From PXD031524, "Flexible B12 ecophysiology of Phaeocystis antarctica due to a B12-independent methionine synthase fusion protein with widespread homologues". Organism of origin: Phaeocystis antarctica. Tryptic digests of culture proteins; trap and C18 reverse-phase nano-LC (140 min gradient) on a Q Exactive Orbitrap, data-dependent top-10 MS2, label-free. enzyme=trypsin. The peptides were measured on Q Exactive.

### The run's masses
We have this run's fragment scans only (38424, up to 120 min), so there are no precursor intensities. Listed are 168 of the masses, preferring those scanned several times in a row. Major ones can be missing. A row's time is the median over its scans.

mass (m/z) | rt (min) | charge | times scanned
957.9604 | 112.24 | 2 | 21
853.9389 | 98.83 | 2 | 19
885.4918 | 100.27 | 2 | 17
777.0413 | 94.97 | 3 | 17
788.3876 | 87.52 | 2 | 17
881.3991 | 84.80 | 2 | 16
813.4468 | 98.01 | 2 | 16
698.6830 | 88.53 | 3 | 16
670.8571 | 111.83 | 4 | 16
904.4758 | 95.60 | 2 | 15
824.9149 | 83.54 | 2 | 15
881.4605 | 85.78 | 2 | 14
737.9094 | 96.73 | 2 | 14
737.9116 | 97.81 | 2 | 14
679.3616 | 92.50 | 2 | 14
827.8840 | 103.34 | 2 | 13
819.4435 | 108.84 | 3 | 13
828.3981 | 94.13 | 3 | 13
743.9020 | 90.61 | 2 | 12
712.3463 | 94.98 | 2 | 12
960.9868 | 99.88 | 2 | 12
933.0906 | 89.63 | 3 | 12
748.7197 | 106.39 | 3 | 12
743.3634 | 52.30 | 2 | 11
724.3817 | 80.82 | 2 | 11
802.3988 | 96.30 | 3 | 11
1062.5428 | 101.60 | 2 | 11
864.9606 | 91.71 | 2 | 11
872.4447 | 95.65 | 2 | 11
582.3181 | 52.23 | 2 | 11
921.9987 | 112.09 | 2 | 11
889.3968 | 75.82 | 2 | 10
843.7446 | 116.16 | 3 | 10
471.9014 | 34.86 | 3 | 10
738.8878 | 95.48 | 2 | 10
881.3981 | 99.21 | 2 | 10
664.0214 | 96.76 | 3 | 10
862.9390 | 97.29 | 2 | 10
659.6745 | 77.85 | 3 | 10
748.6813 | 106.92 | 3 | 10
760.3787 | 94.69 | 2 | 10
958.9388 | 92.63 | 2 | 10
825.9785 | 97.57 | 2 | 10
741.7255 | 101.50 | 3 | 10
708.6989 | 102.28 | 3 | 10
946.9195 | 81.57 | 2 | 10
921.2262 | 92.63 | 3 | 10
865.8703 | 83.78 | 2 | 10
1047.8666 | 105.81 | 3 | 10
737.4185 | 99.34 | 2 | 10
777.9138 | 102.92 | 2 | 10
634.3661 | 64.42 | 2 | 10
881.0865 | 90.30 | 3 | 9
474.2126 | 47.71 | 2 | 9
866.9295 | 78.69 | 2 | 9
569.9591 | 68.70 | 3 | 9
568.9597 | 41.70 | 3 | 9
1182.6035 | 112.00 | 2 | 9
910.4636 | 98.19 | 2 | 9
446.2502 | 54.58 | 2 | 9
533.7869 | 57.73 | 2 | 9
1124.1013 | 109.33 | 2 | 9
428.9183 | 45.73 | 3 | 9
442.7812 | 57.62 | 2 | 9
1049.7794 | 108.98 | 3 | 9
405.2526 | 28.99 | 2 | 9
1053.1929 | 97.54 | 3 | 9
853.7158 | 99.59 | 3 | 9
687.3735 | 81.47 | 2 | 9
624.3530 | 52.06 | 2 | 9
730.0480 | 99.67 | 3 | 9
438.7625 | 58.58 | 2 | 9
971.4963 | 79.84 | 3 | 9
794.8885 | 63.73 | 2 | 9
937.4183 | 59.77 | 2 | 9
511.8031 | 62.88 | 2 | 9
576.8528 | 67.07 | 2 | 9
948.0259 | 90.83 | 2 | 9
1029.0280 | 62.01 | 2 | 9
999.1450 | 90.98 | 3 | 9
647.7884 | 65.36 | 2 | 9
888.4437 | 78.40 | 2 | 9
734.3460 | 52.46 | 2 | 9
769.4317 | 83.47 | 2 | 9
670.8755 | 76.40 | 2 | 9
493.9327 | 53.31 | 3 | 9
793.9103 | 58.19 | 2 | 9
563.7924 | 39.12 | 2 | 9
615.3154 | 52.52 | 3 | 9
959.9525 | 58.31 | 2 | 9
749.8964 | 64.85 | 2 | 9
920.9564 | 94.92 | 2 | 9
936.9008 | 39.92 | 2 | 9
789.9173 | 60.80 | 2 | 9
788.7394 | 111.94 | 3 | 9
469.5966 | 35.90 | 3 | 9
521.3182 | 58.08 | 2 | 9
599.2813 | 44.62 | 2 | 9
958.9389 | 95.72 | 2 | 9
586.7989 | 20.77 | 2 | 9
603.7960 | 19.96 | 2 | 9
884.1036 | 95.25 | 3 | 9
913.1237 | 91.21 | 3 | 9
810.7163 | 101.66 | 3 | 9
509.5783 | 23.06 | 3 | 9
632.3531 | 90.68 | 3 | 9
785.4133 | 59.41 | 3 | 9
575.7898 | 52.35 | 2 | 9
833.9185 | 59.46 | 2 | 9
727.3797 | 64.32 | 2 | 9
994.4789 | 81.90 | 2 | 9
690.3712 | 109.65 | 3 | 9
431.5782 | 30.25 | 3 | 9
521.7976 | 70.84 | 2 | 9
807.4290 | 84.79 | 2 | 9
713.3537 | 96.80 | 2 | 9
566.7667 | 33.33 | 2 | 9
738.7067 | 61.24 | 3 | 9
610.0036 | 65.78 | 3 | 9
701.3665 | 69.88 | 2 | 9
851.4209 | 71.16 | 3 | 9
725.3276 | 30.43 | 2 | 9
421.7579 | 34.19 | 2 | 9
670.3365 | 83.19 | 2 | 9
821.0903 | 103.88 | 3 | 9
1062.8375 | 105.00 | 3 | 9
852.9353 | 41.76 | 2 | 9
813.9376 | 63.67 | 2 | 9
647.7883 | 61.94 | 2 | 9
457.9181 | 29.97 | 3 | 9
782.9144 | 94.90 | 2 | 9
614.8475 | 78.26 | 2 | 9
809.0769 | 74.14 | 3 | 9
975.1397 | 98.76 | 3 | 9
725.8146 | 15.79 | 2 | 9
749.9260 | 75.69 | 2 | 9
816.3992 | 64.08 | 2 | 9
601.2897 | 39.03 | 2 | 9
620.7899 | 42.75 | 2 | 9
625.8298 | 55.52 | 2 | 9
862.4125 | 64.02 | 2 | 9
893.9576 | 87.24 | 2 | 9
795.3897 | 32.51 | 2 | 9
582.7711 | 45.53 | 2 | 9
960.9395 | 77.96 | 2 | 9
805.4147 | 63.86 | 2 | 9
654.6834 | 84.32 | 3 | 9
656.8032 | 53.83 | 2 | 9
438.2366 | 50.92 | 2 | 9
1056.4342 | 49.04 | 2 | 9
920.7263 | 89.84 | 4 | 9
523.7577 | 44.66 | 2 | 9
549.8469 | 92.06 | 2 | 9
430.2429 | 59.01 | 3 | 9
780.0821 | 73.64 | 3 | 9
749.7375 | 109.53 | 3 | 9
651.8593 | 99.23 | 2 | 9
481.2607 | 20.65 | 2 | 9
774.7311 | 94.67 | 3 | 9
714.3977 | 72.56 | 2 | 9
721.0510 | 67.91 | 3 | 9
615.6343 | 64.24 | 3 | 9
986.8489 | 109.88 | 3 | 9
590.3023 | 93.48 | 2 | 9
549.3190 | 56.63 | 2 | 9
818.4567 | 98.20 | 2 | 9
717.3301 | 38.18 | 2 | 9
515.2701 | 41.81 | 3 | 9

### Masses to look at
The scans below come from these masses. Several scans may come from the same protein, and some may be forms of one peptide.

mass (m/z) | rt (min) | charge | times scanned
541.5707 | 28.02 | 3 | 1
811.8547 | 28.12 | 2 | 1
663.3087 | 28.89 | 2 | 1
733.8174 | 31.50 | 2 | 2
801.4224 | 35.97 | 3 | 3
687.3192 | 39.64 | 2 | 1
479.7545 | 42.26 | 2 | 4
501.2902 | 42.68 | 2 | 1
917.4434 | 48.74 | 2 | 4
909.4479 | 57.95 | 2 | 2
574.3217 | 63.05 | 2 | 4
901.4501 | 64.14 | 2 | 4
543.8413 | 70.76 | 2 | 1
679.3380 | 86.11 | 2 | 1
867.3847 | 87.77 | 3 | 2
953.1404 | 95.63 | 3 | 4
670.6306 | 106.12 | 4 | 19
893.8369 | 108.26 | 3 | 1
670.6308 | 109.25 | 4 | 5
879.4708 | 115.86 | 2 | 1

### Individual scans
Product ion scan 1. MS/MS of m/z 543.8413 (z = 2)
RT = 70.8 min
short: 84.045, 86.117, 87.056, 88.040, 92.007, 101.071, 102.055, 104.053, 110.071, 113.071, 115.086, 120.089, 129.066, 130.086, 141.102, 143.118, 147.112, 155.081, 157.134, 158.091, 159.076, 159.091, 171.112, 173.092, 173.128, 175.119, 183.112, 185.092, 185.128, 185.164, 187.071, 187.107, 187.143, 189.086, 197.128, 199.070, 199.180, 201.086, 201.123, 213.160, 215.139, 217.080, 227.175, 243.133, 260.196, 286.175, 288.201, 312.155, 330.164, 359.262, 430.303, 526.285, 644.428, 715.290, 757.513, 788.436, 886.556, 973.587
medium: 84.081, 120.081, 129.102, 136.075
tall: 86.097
Peptide: ISELTIAVLK
Probability: 99%
Other possibilities: nothing close
From: fructose-bisphosphate aldolase (PANT1444_LOCUS10603, A0A7S0EM56)
Annotation:
84.045	E-18 immonium
84.081	K-17 immonium
86.097	L/I immonium
102.055	E immonium
129.102	y1-18
130.086	y1-17
143.118	internal AV-28
147.112	y1
157.134	internal IA-28
171.112	internal AV
173.128	a2
183.112	b2-18
185.128	internal IA
185.164	internal VL-28
187.143	internal LT-28
189.086	internal SE-28
197.128	internal LT-18
199.070	internal SE-18
201.123	b2
213.160	internal VL
215.139	internal LT
217.080	internal SE
243.133	internal EL
260.196	y2
286.175	internal TIA
312.155	b3-18
330.164	b3
359.262	y3
430.303	y4
526.285	b5-18
644.428	y6
757.513	y7
886.556	y8
973.587	y9

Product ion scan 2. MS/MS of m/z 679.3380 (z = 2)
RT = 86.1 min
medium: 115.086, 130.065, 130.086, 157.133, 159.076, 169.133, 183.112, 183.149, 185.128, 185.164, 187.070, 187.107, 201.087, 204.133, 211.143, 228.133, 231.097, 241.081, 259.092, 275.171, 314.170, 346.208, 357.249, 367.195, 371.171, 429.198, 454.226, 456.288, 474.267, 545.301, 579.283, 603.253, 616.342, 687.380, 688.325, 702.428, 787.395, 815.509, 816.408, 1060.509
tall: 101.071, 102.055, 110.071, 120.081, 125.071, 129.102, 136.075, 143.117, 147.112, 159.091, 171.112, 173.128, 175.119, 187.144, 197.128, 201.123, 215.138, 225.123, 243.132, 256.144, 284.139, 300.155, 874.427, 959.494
Peptide: SLPWSVSFSYGK
Probability: 90%
Other possibilities: nothing close
From: fructose-bisphosphate aldolase (PANT1444_LOCUS10603, A0A7S0EM56)
Annotation:
120.081	F immonium
129.102	y1-18
130.086	y1-17
136.075	Y immonium
147.112	y1
159.091	W immonium
173.128	a2
183.112	b2-18
187.107	y2-17
201.123	b2
204.133	y2
367.195	y3
371.171	internal PWS
454.226	y4
579.283	y10^2+
688.325	y6
787.395	y7
874.427	y8
1060.509	y9

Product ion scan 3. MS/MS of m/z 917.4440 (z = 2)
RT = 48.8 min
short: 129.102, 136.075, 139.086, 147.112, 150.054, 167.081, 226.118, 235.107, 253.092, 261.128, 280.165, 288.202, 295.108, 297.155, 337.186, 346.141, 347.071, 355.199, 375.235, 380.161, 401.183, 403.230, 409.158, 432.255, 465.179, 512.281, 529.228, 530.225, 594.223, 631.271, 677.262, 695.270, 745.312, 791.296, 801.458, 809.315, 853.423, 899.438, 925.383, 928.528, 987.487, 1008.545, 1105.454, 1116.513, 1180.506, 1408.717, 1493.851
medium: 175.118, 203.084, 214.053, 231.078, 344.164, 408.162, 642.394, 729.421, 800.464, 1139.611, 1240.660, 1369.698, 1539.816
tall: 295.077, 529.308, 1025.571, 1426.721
Peptide: M(+15.99)M(+15.99)LGETNPQASLPGSIR
Probability: 99%
Other possibilities: nothing close
From: Nucleoside diphosphate kinase (PANT1444_LOCUS17155, A0A7S0HS77)
Annotation:
175.118	y1
226.118	internal PQ
231.078	b2-64
261.128	internal M(+15.99)L
288.202	y2
295.077	b2
297.155	internal PQA
344.164	b3-64
355.199	internal SLPG
375.235	y3
380.161	a3
401.183	b4-64
408.162	b3
432.255	y4
465.179	b4
512.281	y5-17
529.308	y5
530.225	b5-64
594.223	b5
631.271	b6-64
642.394	y6
677.262	b6-18
695.270	b6
729.421	y7
745.312	b7-64
791.296	b7-18
800.464	y8
809.315	b7
928.528	y9
1008.545	y10-17
1025.571	y10
1105.454	b10
1139.611	y11
1240.660	y12
1369.698	y13
1408.717	y14-18
1426.721	y14
1539.816	y15

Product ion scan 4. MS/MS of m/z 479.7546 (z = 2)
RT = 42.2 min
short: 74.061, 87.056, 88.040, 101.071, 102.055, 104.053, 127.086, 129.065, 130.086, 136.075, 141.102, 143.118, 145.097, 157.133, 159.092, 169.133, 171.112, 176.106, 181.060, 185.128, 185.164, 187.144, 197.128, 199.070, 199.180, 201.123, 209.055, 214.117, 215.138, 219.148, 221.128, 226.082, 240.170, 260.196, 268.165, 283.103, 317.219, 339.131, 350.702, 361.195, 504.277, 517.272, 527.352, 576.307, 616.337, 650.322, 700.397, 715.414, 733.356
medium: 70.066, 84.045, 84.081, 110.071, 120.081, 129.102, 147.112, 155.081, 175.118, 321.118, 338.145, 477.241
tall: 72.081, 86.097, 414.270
Peptide: ENGMIPGIK
Probability: 99%
Other possibilities: nothing close
From: fructose-bisphosphate aldolase (PANT1444_LOCUS10603, A0A7S0EM56)
Annotation:
70.066	P immonium
84.045	E-18 immonium
84.081	K-17 immonium
86.097	L/I immonium
87.056	N immonium
102.055	a1
104.053	M immonium
129.102	y1-18
130.086	y1-17
147.112	y1
226.082	b2-18
260.196	y2
268.165	internal IPG
283.103	b3-18
317.219	y3
414.270	y4
527.352	y5
715.414	y7

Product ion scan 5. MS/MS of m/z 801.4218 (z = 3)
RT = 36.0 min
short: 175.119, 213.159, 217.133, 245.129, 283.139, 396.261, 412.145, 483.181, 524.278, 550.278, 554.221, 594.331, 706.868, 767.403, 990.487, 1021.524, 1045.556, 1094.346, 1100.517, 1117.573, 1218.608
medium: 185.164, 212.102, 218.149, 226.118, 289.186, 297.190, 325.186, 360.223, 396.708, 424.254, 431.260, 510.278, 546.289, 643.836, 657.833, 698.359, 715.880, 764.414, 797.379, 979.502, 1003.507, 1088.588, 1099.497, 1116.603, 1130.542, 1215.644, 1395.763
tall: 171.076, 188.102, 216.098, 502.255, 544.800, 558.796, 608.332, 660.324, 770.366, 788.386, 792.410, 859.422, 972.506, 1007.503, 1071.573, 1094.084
Peptide: NTPQQRPGQPGGIVLAQNDAAAAK
Probability: 99%
Other possibilities: nothing close
From: Uncharacterized protein (PANT1444_LOCUS11823, A0A7S0EQE2)
Annotation:
185.164	internal IV-28
188.102	a2
212.102	internal PGG
213.159	internal IV
216.098	b2
218.149	y2
226.118	internal PQ
283.139	internal PGQ
289.186	y3
325.186	internal PGGI
360.223	y4
424.254	internal PGGIV
431.260	y5
510.278	internal PQQR
546.289	y6
657.833	b13-17^2+
660.324	y7
706.868	b14-18^2+
715.880	b14^2+
770.366	y8-18
788.386	y8
859.422	y9
972.506	y10
979.502	a9
990.487	b9-17
1007.503	b9
1045.556	y21^2+
1071.573	y11
1094.084	y22^2+
1218.608	b12
1395.763	y15

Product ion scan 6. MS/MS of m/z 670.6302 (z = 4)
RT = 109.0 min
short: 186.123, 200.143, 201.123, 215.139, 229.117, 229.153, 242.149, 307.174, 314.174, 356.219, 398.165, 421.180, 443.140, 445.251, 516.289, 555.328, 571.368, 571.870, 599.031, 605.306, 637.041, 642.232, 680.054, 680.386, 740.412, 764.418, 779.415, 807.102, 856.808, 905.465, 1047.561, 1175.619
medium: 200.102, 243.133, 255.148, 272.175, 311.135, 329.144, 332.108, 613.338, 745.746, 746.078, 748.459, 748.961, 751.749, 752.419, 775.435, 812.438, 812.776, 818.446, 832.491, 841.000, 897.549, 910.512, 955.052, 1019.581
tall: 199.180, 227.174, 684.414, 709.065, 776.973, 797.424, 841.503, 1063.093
Peptide: IIEAQSEDLQGKPEAIIEK(+42.05)IVTGR
Probability: 75%
Other possibilities: other (confidence 25%)
From: Elongation factor Ts (PANT1444_LOCUS9675, A0A7S0EL87), if the peptide is right
Annotation:
186.123	internal GK
199.180	a2
200.102	internal AQ
201.123	internal VT
215.139	internal IE-28
227.174	b2
229.117	internal DL
242.149	internal LQ
243.133	internal IE
311.135	internal EAQ-18
329.144	internal EAQ
332.108	internal SED
356.219	b3
571.368	y10^2+
571.870	y10^2+ 13C
637.041	y17^3+
680.054	y18^3+
680.386	y18^3+ 13C
684.414	y12^2+
709.065	y19^3+
748.459	y13^2+
748.961	y13^2+ 13C
751.749	y20^3+
775.435	y21^3+
776.973	y14^2+
818.446	y22^3+
832.491	y15-17^2+
841.000	y15^2+
841.503	y15^2+ 13C
897.549	y16^2+
955.052	y17^2+
1019.581	y18^2+
1063.093	y19^2+

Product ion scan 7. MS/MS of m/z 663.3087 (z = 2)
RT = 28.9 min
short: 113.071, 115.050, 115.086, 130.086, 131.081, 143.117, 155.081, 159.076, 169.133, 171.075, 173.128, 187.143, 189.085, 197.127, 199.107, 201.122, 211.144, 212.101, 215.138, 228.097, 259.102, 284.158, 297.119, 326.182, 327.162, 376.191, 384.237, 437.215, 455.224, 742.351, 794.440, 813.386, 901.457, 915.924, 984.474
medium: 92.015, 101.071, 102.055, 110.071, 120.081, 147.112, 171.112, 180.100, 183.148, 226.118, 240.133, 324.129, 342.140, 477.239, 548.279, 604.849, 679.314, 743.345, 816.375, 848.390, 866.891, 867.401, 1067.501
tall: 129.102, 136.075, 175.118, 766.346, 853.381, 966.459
Peptide: GGGSTLSSMATNSR
Probability: 99%
Other possibilities: nothing close
From: RRM domain-containing protein (PANT1444_LOCUS9762, A0A7S0EK12)
Annotation:
115.050	b2
175.118	y1
259.102	b4
342.140	b5-18
376.191	y3
455.224	b6-18
477.239	y4
548.279	y5
679.314	y6
766.346	y7
853.381	y8
966.459	y9
1067.501	y10

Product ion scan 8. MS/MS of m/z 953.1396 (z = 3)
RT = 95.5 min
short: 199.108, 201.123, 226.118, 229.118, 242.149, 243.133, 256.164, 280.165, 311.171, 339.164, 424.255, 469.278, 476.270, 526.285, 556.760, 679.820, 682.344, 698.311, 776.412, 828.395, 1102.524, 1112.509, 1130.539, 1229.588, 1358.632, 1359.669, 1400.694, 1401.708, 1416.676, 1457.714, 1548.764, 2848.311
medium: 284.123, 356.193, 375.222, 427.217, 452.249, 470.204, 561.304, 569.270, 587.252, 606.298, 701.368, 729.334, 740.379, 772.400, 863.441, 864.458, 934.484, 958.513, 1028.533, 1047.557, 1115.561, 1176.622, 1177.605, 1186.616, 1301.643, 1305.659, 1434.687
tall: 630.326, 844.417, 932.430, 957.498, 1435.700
Peptide: ALAM(+15.99)QVAAC(+57.02)PTVEVVDASAIPADWVEK
Probability: 99%
Other possibilities: nothing close
From: Elongation factor Ts (PANT1444_LOCUS9675, A0A7S0EL87)
Annotation:
199.108	internal PT
201.123	internal TV
229.118	internal VE
242.149	internal VAA
256.164	b3
284.123	internal PAD
375.222	y3
427.217	internal PTVE
470.204	internal PADW
526.285	internal PTVEV
561.304	y4
569.270	internal PADWV
630.326	b6
698.311	internal PADWVE
701.368	b7
772.400	b8
844.417	y7
864.458	y16^2+
932.430	b9
957.498	y8
1028.533	y9
1112.509	b11-18
1115.561	y10
1130.539	b11
1186.616	y11
1229.588	b12
1301.643	y12
1358.632	b13
1400.694	y13
1401.708	y13 13C
1457.714	b14

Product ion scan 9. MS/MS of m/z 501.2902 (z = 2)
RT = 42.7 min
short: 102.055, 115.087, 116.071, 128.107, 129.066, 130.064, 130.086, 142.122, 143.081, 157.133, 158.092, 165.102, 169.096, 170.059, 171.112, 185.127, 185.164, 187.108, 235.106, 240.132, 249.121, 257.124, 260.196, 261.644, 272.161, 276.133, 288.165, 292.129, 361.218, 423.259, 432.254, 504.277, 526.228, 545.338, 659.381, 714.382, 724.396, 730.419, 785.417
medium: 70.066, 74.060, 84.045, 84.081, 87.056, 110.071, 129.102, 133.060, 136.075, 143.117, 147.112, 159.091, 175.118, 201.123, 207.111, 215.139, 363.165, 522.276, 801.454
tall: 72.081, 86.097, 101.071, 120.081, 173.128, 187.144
Peptide: SIAANLASVR
Probability: 99%
Other possibilities: nothing close
From: SAM domain-containing protein (PANT1444_LOCUS18437, A0A7S0HZ11)
Annotation:
72.081	V immonium
86.097	L/I immonium
87.056	N immonium
158.092	y1-17
173.128	a2
175.118	y1
201.123	b2
257.124	internal AAN
272.161	b3
361.218	y3
432.254	y4
545.338	y5
659.381	y6
730.419	y7
801.454	y8

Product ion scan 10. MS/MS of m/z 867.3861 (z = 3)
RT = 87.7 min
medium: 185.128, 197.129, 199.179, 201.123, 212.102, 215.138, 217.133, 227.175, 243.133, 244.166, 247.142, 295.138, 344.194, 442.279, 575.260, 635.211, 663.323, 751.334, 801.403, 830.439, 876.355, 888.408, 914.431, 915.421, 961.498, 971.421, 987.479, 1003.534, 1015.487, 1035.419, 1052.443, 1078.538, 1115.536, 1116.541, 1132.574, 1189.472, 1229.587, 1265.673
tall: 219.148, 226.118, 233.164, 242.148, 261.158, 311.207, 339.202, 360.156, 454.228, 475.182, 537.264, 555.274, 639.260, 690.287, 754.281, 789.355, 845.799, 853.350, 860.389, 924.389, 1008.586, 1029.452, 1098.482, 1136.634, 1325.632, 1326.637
Peptide: FVPGAIDTPFDDC(+57.02)LQAVDC(+57.02)AM(+15.99)NK
Probability: 90%
Other possibilities: nothing close
From: DUF305 domain-containing protein (PANT1444_LOCUS1971, A0A7S0DZK3)
Annotation:
219.148	a2
226.118	internal PGA
242.148	internal GAI
247.142	b2
261.158	y2
339.202	internal PGAI
344.194	b3
360.156	internal PFD
454.228	internal PGAID
475.182	internal PFDD
555.274	internal PGAIDT
575.260	y5-64
635.211	internal PFDDC(+57.02)
639.260	y5
690.287	y6-64
754.281	y6
789.355	y7-64
801.403	b8
853.350	y7
860.389	y8-64
924.389	y8
1035.419	y9-17
1052.443	y9

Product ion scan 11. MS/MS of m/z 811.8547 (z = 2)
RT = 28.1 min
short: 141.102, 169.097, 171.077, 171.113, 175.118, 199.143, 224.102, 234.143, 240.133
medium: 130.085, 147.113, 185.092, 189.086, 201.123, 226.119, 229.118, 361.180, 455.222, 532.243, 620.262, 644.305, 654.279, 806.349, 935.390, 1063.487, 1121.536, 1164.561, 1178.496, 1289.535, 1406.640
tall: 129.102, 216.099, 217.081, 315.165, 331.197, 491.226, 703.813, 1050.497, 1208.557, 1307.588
Peptide: SEVEDKEWEC(+57.02)PSK
Probability: 99%
Other possibilities: nothing close
From: SAM domain-containing protein (PANT1444_LOCUS18437, A0A7S0HZ11)
Annotation:
129.102	y1-18
130.085	y1-17
147.113	y1
185.092	internal PS
189.086	a2
201.123	internal EV-28
217.081	b2
229.118	internal EV
234.143	y2
331.197	y3
491.226	y4
532.243	y8^2+
620.262	y5
654.279	y10^2+
703.813	y11^2+
806.349	y6
935.390	y7
1063.487	y8
1178.496	y9
1289.535	y10-18
1406.640	y11

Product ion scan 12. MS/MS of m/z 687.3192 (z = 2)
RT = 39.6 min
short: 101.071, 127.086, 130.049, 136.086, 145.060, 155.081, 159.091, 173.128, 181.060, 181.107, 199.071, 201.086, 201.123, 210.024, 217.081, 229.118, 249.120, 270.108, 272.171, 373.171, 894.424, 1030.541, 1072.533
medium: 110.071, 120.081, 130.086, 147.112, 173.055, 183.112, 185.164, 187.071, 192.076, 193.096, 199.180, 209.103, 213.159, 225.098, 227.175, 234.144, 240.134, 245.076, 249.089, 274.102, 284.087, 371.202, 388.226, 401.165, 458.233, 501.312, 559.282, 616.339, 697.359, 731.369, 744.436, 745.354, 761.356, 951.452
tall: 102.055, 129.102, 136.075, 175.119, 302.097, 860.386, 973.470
Peptide: DGEVIDWTSHSK
Probability: 99%
Other possibilities: nothing close
From: Nucleoside diphosphate kinase (PANT1444_LOCUS17155, A0A7S0HS77)
Annotation:
102.055	E immonium
110.071	H immonium
129.102	y1-18
130.086	y1-17
145.060	a2
147.112	y1
159.091	W immonium
173.055	b2
234.144	y2
274.102	a3
284.087	b3-18
302.097	b3
371.202	y3
373.171	a4
401.165	b4
458.233	y4
559.282	y5
745.354	y6
860.386	y7
973.470	y8
1072.533	y9

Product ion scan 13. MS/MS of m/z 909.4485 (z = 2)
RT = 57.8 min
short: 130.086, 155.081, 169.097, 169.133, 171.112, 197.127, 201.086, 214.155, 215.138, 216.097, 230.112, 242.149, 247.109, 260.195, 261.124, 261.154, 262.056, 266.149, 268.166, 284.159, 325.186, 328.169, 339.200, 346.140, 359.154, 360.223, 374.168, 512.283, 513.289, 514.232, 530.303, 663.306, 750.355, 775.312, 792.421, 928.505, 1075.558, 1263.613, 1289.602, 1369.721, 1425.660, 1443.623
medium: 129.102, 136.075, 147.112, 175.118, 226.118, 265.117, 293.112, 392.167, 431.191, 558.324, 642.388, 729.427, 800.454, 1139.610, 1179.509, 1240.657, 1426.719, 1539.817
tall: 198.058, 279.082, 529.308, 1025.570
Against scan 3, the neutral mass is about 15.99 Da lighter. Recurring here: scan 3's y7, y8, y10, y11, y12, y13, y14 and y15. Shifted by that mass: that scan's b2 to 279.082, b3 to 392.167.
Peptide: MM(+15.99)LGETNPQASLPGSIR
Probability: 80%
Other possibilities: M(+15.99)MLGETNPQASLPGSIR (confidence 20%)
From: Nucleoside diphosphate kinase (PANT1444_LOCUS17155, A0A7S0HS77)
Annotation for the first candidate:
155.081	internal PG
171.112	internal LG
175.118	y1
216.097	internal TN
226.118	internal PQ
261.124	internal M(+15.99)L
268.166	internal LPG
279.082	b2
328.169	b3-64
392.167	b3
512.283	y5-17
513.289	y10^2+
514.232	b5-64
529.308	y5
642.388	y6
729.427	y7
775.312	b7-18
800.454	y8
928.505	y9
1025.570	y10
1139.610	y11
1240.657	y12
1369.721	y13
1425.660	b14-18
1426.719	y14
1539.817	y15

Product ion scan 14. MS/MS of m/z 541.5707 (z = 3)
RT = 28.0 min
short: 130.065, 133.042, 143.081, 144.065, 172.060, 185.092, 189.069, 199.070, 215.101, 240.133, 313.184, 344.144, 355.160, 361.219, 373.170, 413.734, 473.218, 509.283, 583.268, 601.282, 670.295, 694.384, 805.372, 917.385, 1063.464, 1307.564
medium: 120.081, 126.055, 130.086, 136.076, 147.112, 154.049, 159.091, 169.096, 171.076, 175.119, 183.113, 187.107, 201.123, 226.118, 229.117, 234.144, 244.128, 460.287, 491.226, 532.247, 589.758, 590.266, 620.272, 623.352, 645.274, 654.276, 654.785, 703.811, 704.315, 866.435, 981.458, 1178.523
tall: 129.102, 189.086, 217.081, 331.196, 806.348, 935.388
Same neutral mass as scan 11, at another charge and at about the same time. Shared peaks include scan 11's y3, y4, y5, y6, y7, y8^2+, y10^2+ and y11^2+.
Peptide: SEVEDKEWEC(+57.02)PSK
Probability: 99%
Other possibilities: nothing close
From: SAM domain-containing protein (PANT1444_LOCUS18437, A0A7S0HZ11)
Annotation:
129.102	y1-18
130.086	y1-17
133.042	C(cam) immonium
147.112	y1
159.091	W immonium
185.092	internal PS
189.086	a2
199.070	b2-18
201.123	internal EV-28
217.081	b2
229.117	internal EV
234.144	y2
244.128	internal DK
313.184	y3-18
331.196	y3
344.144	internal VED
355.160	internal EDK-18
373.170	internal EDK
473.218	y4-18
491.226	y4
532.247	y8^2+
589.758	y9^2+
620.272	y5
645.274	y10-18^2+
654.276	y10^2+
703.811	y11^2+
704.315	y11^2+ 13C
806.348	y6
917.385	y7-18
935.388	y7
1307.564	y10

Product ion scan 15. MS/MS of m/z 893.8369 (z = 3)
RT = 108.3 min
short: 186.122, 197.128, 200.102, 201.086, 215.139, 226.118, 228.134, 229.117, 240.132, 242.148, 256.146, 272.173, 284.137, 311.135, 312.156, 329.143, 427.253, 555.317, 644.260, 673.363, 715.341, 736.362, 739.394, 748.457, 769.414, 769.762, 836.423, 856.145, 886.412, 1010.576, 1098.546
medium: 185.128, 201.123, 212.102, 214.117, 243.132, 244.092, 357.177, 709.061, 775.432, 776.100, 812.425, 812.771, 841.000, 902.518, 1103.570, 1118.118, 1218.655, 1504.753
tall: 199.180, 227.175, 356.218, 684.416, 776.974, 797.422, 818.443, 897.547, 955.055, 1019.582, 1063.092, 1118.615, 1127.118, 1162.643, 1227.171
Peptide: IIEAQSEDLQGKPEAIIEK(+42.05)IVTGR
Probability: 30%
Other possibilities: other (confidence 70%)
From: Elongation factor Ts (PANT1444_LOCUS9675, A0A7S0EL87), if the peptide is right
Annotation:
185.128	internal AI
186.122	internal GK
199.180	a2
200.102	internal AQ
201.086	internal EA
201.123	internal VT
215.139	internal IE-28
227.175	b2
229.117	internal DL
242.148	internal LQ
243.132	internal IE
311.135	internal EAQ-18
329.143	internal EAQ
356.218	b3
357.177	internal DLQ
427.253	b4
555.317	b5
684.416	y12^2+
748.457	y13^2+
775.432	y21^3+
776.974	y14^2+
818.443	y22^3+
841.000	y15^2+
856.145	y23^3+
886.412	b8
897.547	y16^2+
955.055	y17^2+
1010.576	y18-18^2+
1019.582	y18^2+
1063.092	y19^2+
1118.118	y20-18^2+
1118.615	y20-17^2+
1127.118	y20^2+
1162.643	y21^2+
1218.655	y22-17^2+
1227.171	y22^2+

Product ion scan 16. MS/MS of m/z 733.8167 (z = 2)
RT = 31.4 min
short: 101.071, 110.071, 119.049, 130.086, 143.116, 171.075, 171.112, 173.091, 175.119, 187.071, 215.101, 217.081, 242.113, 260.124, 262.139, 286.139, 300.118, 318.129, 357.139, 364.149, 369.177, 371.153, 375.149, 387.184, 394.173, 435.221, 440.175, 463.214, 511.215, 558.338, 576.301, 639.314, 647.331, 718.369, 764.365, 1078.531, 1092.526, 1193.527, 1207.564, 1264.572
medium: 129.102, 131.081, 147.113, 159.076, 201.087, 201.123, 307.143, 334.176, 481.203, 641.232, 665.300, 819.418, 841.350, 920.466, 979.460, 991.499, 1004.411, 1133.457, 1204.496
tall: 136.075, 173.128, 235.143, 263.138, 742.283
Peptide: YVAEYVTC(+57.02)SSC(+57.02)K
Probability: 99%
Other possibilities: nothing close
From: Translation initiation factor IF2/IF5 domain-containing protein (PANT1444_LOCUS20296, A0A7S0I400)
Annotation:
129.102	y1-18
130.086	y1-17
136.075	Y immonium
143.116	internal VA-28
147.113	y1
171.112	internal VA
173.091	internal AE-28
173.128	internal VT-28
201.087	internal AE
201.123	internal VT
235.143	a2
263.138	b2
307.143	y2
334.176	b3
364.149	internal AEY
394.173	y3
435.221	a4
463.214	b4
481.203	y4
641.232	y5
742.283	y6
841.350	y7
1004.411	y8
1133.457	y9
1204.496	y10
Looks chimeric with: SATDTATTAASNLDK (2+, m/z 733.85): b2 159.076, b3 260.124, y2 262.139, b4 375.149, y5 576.301, y6 647.331, y7 718.369, y8 819.418, y9 920.466, y10 991.499

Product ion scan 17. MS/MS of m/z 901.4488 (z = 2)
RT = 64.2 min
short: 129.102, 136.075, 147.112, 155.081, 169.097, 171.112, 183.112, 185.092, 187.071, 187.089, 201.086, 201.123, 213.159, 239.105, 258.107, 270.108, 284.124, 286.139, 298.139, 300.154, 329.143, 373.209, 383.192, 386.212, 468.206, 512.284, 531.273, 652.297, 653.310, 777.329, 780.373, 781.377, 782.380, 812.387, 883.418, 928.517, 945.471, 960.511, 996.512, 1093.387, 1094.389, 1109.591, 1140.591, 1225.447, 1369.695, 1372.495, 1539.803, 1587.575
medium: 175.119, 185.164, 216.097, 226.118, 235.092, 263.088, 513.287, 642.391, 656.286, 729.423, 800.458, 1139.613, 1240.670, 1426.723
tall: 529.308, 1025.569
Relative to scan 3, this peptide measures about 31.99 Da lighter. The peaks in common include scan 3's y8, y9, y10, y11, y12, y13, y14 and y15. Moved by the same mass: that scan's b2 to 263.088, b7 to 777.329.
Peptide: MMLGETNPQASLPGSIR
Probability: 99%
Other possibilities: nothing close
From: Nucleoside diphosphate kinase (PANT1444_LOCUS17155, A0A7S0HS77)
Annotation:
155.081	internal PG
171.112	internal LG
175.119	y1
183.112	internal SL-18
187.071	internal GE
201.123	internal SL
216.097	internal TN
226.118	internal PQ
235.092	a2
263.088	b2
300.154	internal LGE
512.284	y5-17
513.287	y10^2+
529.308	y5
642.391	y6
729.423	y7
777.329	b7
800.458	y8
928.517	y9
1025.569	y10
1139.613	y11
1240.670	y12
1369.695	y13
1426.723	y14
1539.803	y15

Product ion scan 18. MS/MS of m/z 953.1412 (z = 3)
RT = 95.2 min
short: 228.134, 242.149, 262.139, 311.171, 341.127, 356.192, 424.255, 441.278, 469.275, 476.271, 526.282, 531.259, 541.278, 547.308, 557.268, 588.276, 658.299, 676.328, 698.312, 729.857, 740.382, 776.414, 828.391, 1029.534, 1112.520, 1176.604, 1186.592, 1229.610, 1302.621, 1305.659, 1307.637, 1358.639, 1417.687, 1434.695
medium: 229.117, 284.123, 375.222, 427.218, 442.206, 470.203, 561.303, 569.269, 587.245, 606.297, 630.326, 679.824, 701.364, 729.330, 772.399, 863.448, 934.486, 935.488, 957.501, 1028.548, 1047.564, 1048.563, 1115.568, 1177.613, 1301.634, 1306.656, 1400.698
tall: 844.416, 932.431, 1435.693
The same precursor as scan 8 and at about the same time. Shared peaks include that scan's y3, y4, y7, y8, y9, y10, y12 and y13.
Peptide: ALAM(+15.99)QVAAC(+57.02)PTVEVVDASAIPADWVEK
Probability: 99%
Other possibilities: nothing close
From: Elongation factor Ts (PANT1444_LOCUS9675, A0A7S0EL87)
Annotation:
228.134	internal QV
229.117	internal VE
242.149	internal VAA
284.123	internal PAD
375.222	y3
427.218	internal PTVE
470.203	internal PADW
526.282	internal PTVEV
531.259	b5
561.303	y4
569.269	internal PADWV
630.326	b6
676.328	y5
698.312	internal PADWVE
701.364	b7
772.399	b8
844.416	y7
932.431	b9
957.501	y8
1028.548	y9
1112.520	b11-18
1115.568	y10
1229.610	b12
1301.634	y12
1358.639	b13
1400.698	y13

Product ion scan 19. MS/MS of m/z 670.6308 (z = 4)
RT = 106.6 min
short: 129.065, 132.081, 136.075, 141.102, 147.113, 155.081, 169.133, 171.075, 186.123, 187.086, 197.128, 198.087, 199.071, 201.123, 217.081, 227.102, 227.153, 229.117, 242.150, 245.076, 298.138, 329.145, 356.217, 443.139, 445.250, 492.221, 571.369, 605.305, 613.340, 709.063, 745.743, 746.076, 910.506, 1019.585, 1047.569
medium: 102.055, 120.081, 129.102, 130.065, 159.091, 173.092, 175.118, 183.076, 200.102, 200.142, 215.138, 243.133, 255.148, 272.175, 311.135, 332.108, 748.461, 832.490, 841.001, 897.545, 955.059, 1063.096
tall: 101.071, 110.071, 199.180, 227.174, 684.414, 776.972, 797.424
Peptide: IIEAQSEDLQGKPEAIIEK(+42.05)IVTGR
Probability: 75%
Other possibilities: other (confidence 25%)
From: Elongation factor Ts (PANT1444_LOCUS9675, A0A7S0EL87), if the peptide is right
Annotation:
101.071	Q immonium
102.055	E immonium
175.118	y1
186.123	internal GK
199.071	internal SE-18
199.180	a2
200.102	internal AQ
201.123	internal VT
215.138	internal IE-28
217.081	internal SE
227.102	internal PE
227.174	b2
229.117	internal DL
242.150	internal LQ
243.133	internal IE
245.076	internal ED
298.138	internal PEA
311.135	internal EAQ-18
329.145	internal EAQ
332.108	internal SED
356.217	b3
571.369	y10^2+
684.414	y12^2+
709.063	y19^3+
748.461	y13^2+
776.972	y14^2+
832.490	y15-17^2+
841.001	y15^2+
897.545	y16^2+
955.059	y17^2+
1019.585	y18^2+
1063.096	y19^2+

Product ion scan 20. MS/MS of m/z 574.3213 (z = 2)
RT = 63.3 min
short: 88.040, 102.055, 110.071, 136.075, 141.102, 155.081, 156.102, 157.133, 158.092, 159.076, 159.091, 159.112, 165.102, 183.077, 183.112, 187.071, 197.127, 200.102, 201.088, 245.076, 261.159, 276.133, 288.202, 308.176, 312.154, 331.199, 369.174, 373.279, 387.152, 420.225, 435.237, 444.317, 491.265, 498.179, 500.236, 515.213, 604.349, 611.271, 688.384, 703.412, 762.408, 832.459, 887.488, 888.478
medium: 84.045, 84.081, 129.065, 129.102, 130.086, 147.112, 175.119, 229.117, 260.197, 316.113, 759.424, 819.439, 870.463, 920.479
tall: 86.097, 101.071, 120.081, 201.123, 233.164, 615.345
Peptide: LFQADEALLK
Probability: 99%
Other possibilities: nothing close
From: Nucleoside diphosphate kinase (PANT1444_LOCUS17155, A0A7S0HS77)
Annotation:
84.045	E-18 immonium
84.081	K-17 immonium
86.097	L/I immonium
88.040	D immonium
101.071	Q immonium
102.055	E immonium
120.081	F immonium
129.102	y1-18
130.086	y1-17
147.112	y1
159.076	internal AD-28
183.077	internal EA-18
187.071	internal AD
200.102	internal QA
201.088	internal EA
233.164	a2
245.076	internal DE
260.197	y2
261.159	b2
276.133	internal FQ
316.113	internal ADE
373.279	y3
387.152	internal ADEA
435.237	y8-18^2+
444.317	y4
688.384	y6
759.424	y7
870.463	y8-17
887.488	y8

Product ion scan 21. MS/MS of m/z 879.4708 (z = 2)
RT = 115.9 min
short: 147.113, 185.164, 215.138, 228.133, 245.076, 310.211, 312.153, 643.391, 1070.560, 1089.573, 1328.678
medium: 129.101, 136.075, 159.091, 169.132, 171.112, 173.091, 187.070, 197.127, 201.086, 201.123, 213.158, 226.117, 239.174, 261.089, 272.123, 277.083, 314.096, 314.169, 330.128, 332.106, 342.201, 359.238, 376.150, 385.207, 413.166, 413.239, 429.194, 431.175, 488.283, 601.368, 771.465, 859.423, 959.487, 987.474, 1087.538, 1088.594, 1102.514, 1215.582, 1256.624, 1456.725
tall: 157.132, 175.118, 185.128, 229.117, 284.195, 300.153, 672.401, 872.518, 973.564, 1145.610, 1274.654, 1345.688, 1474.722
Peptide: ALVEAEGDTTVALEALR
Probability: 99%
Other possibilities: nothing close
From: Elongation factor Ts (PANT1444_LOCUS9675, A0A7S0EL87)
Annotation:
157.132	a2
171.112	internal VA
173.091	internal EA-28
175.118	y1
185.128	b2
185.164	internal LV-28
187.070	internal EG
201.086	internal EA
201.123	internal TV
213.158	internal LV
229.117	internal VE
284.195	b3
300.153	internal VEA
314.169	internal ALE
330.128	internal EAE
342.201	internal LVE
359.238	y3
385.207	internal ALEA
413.239	b4
429.194	internal VEAE
488.283	y4
601.368	y5
672.401	y6
771.465	y7
872.518	y8
973.564	y9
987.474	b10
1088.594	y10
1145.610	y11
1256.624	y12-18
1274.654	y12
1328.678	y13-17
1345.688	y13
1456.725	y14-18
1474.722	y14

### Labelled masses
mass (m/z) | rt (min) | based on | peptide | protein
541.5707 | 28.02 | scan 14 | SEVEDKEWEC(+57.02)PSK | SAM domain-containing protein (A0A7S0HZ11)
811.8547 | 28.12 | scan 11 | SEVEDKEWEC(+57.02)PSK | SAM domain-containing protein (A0A7S0HZ11)
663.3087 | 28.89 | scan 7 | GGGSTLSSMATNSR | RRM domain-containing protein (A0A7S0EK12)
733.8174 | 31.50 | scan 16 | YVAEYVTC(+57.02)SSC(+57.02)K | Translation initiation factor IF2/IF5 domain-containing protein (A0A7S0I400)
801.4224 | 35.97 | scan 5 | NTPQQRPGQPGGIVLAQNDAAAAK | Uncharacterized protein (A0A7S0EQE2)
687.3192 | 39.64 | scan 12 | DGEVIDWTSHSK | Nucleoside diphosphate kinase (A0A7S0HS77)
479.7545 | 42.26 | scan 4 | ENGMIPGIK | fructose-bisphosphate aldolase (A0A7S0EM56)
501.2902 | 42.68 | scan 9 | SIAANLASVR | SAM domain-containing protein (A0A7S0HZ11)
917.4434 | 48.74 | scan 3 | M(+15.99)M(+15.99)LGETNPQASLPGSIR | Nucleoside diphosphate kinase (A0A7S0HS77)
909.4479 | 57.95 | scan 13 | MM(+15.99)LGETNPQASLPGSIR (site uncertain) | Nucleoside diphosphate kinase (A0A7S0HS77)
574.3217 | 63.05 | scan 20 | LFQADEALLK | Nucleoside diphosphate kinase (A0A7S0HS77)
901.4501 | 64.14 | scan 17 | MMLGETNPQASLPGSIR | Nucleoside diphosphate kinase (A0A7S0HS77)
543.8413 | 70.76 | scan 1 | ISELTIAVLK | fructose-bisphosphate aldolase (A0A7S0EM56)
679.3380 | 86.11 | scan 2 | SLPWSVSFSYGK | fructose-bisphosphate aldolase (A0A7S0EM56)
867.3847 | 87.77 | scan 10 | FVPGAIDTPFDDC(+57.02)LQAVDC(+57.02)AM(+15.99)NK | DUF305 domain-containing protein (A0A7S0DZK3)
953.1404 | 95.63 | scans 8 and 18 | ALAM(+15.99)QVAAC(+57.02)PTVEVVDASAIPADWVEK | Elongation factor Ts (A0A7S0EL87)
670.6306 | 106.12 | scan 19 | IIEAQSEDLQGKPEAIIEK(+42.05)IVTGR (uncertain) | Elongation factor Ts (A0A7S0EL87), if the peptide is right
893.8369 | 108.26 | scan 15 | IIEAQSEDLQGKPEAIIEK(+42.05)IVTGR (only a guess) | Elongation factor Ts (A0A7S0EL87), if the peptide is right
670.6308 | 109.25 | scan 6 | IIEAQSEDLQGKPEAIIEK(+42.05)IVTGR (uncertain) | Elongation factor Ts (A0A7S0EL87), if the peptide is right
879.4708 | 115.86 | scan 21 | ALVEAEGDTTVALEALR | Elongation factor Ts (A0A7S0EL87)

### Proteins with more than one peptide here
- Scans 1, 2 and 4: 3 peptides of fructose-bisphosphate aldolase (PANT1444_LOCUS10603, A0A7S0EM56). These scans cover residues 114-122, 272-281 and 321-332 of its 392 residues.
- Scans 3, 12, 13, 17 and 20: 3 peptides of Nucleoside diphosphate kinase (PANT1444_LOCUS17155, A0A7S0HS77). These scans cover residues 80-89, 129-145 and 176-187 of its 192 residues.
- Scans 8, 18 and 21: 2 peptides of Elongation factor Ts (PANT1444_LOCUS9675, A0A7S0EL87). These scans cover residues 76-92 and 147-173 of its 270 residues. Scans 6, 15 and 19 may belong here too.
- Scans 9, 11 and 14: 2 peptides of SAM domain-containing protein (PANT1444_LOCUS18437, A0A7S0HZ11). These scans cover residues 93-105 and 187-196 of its 393 residues.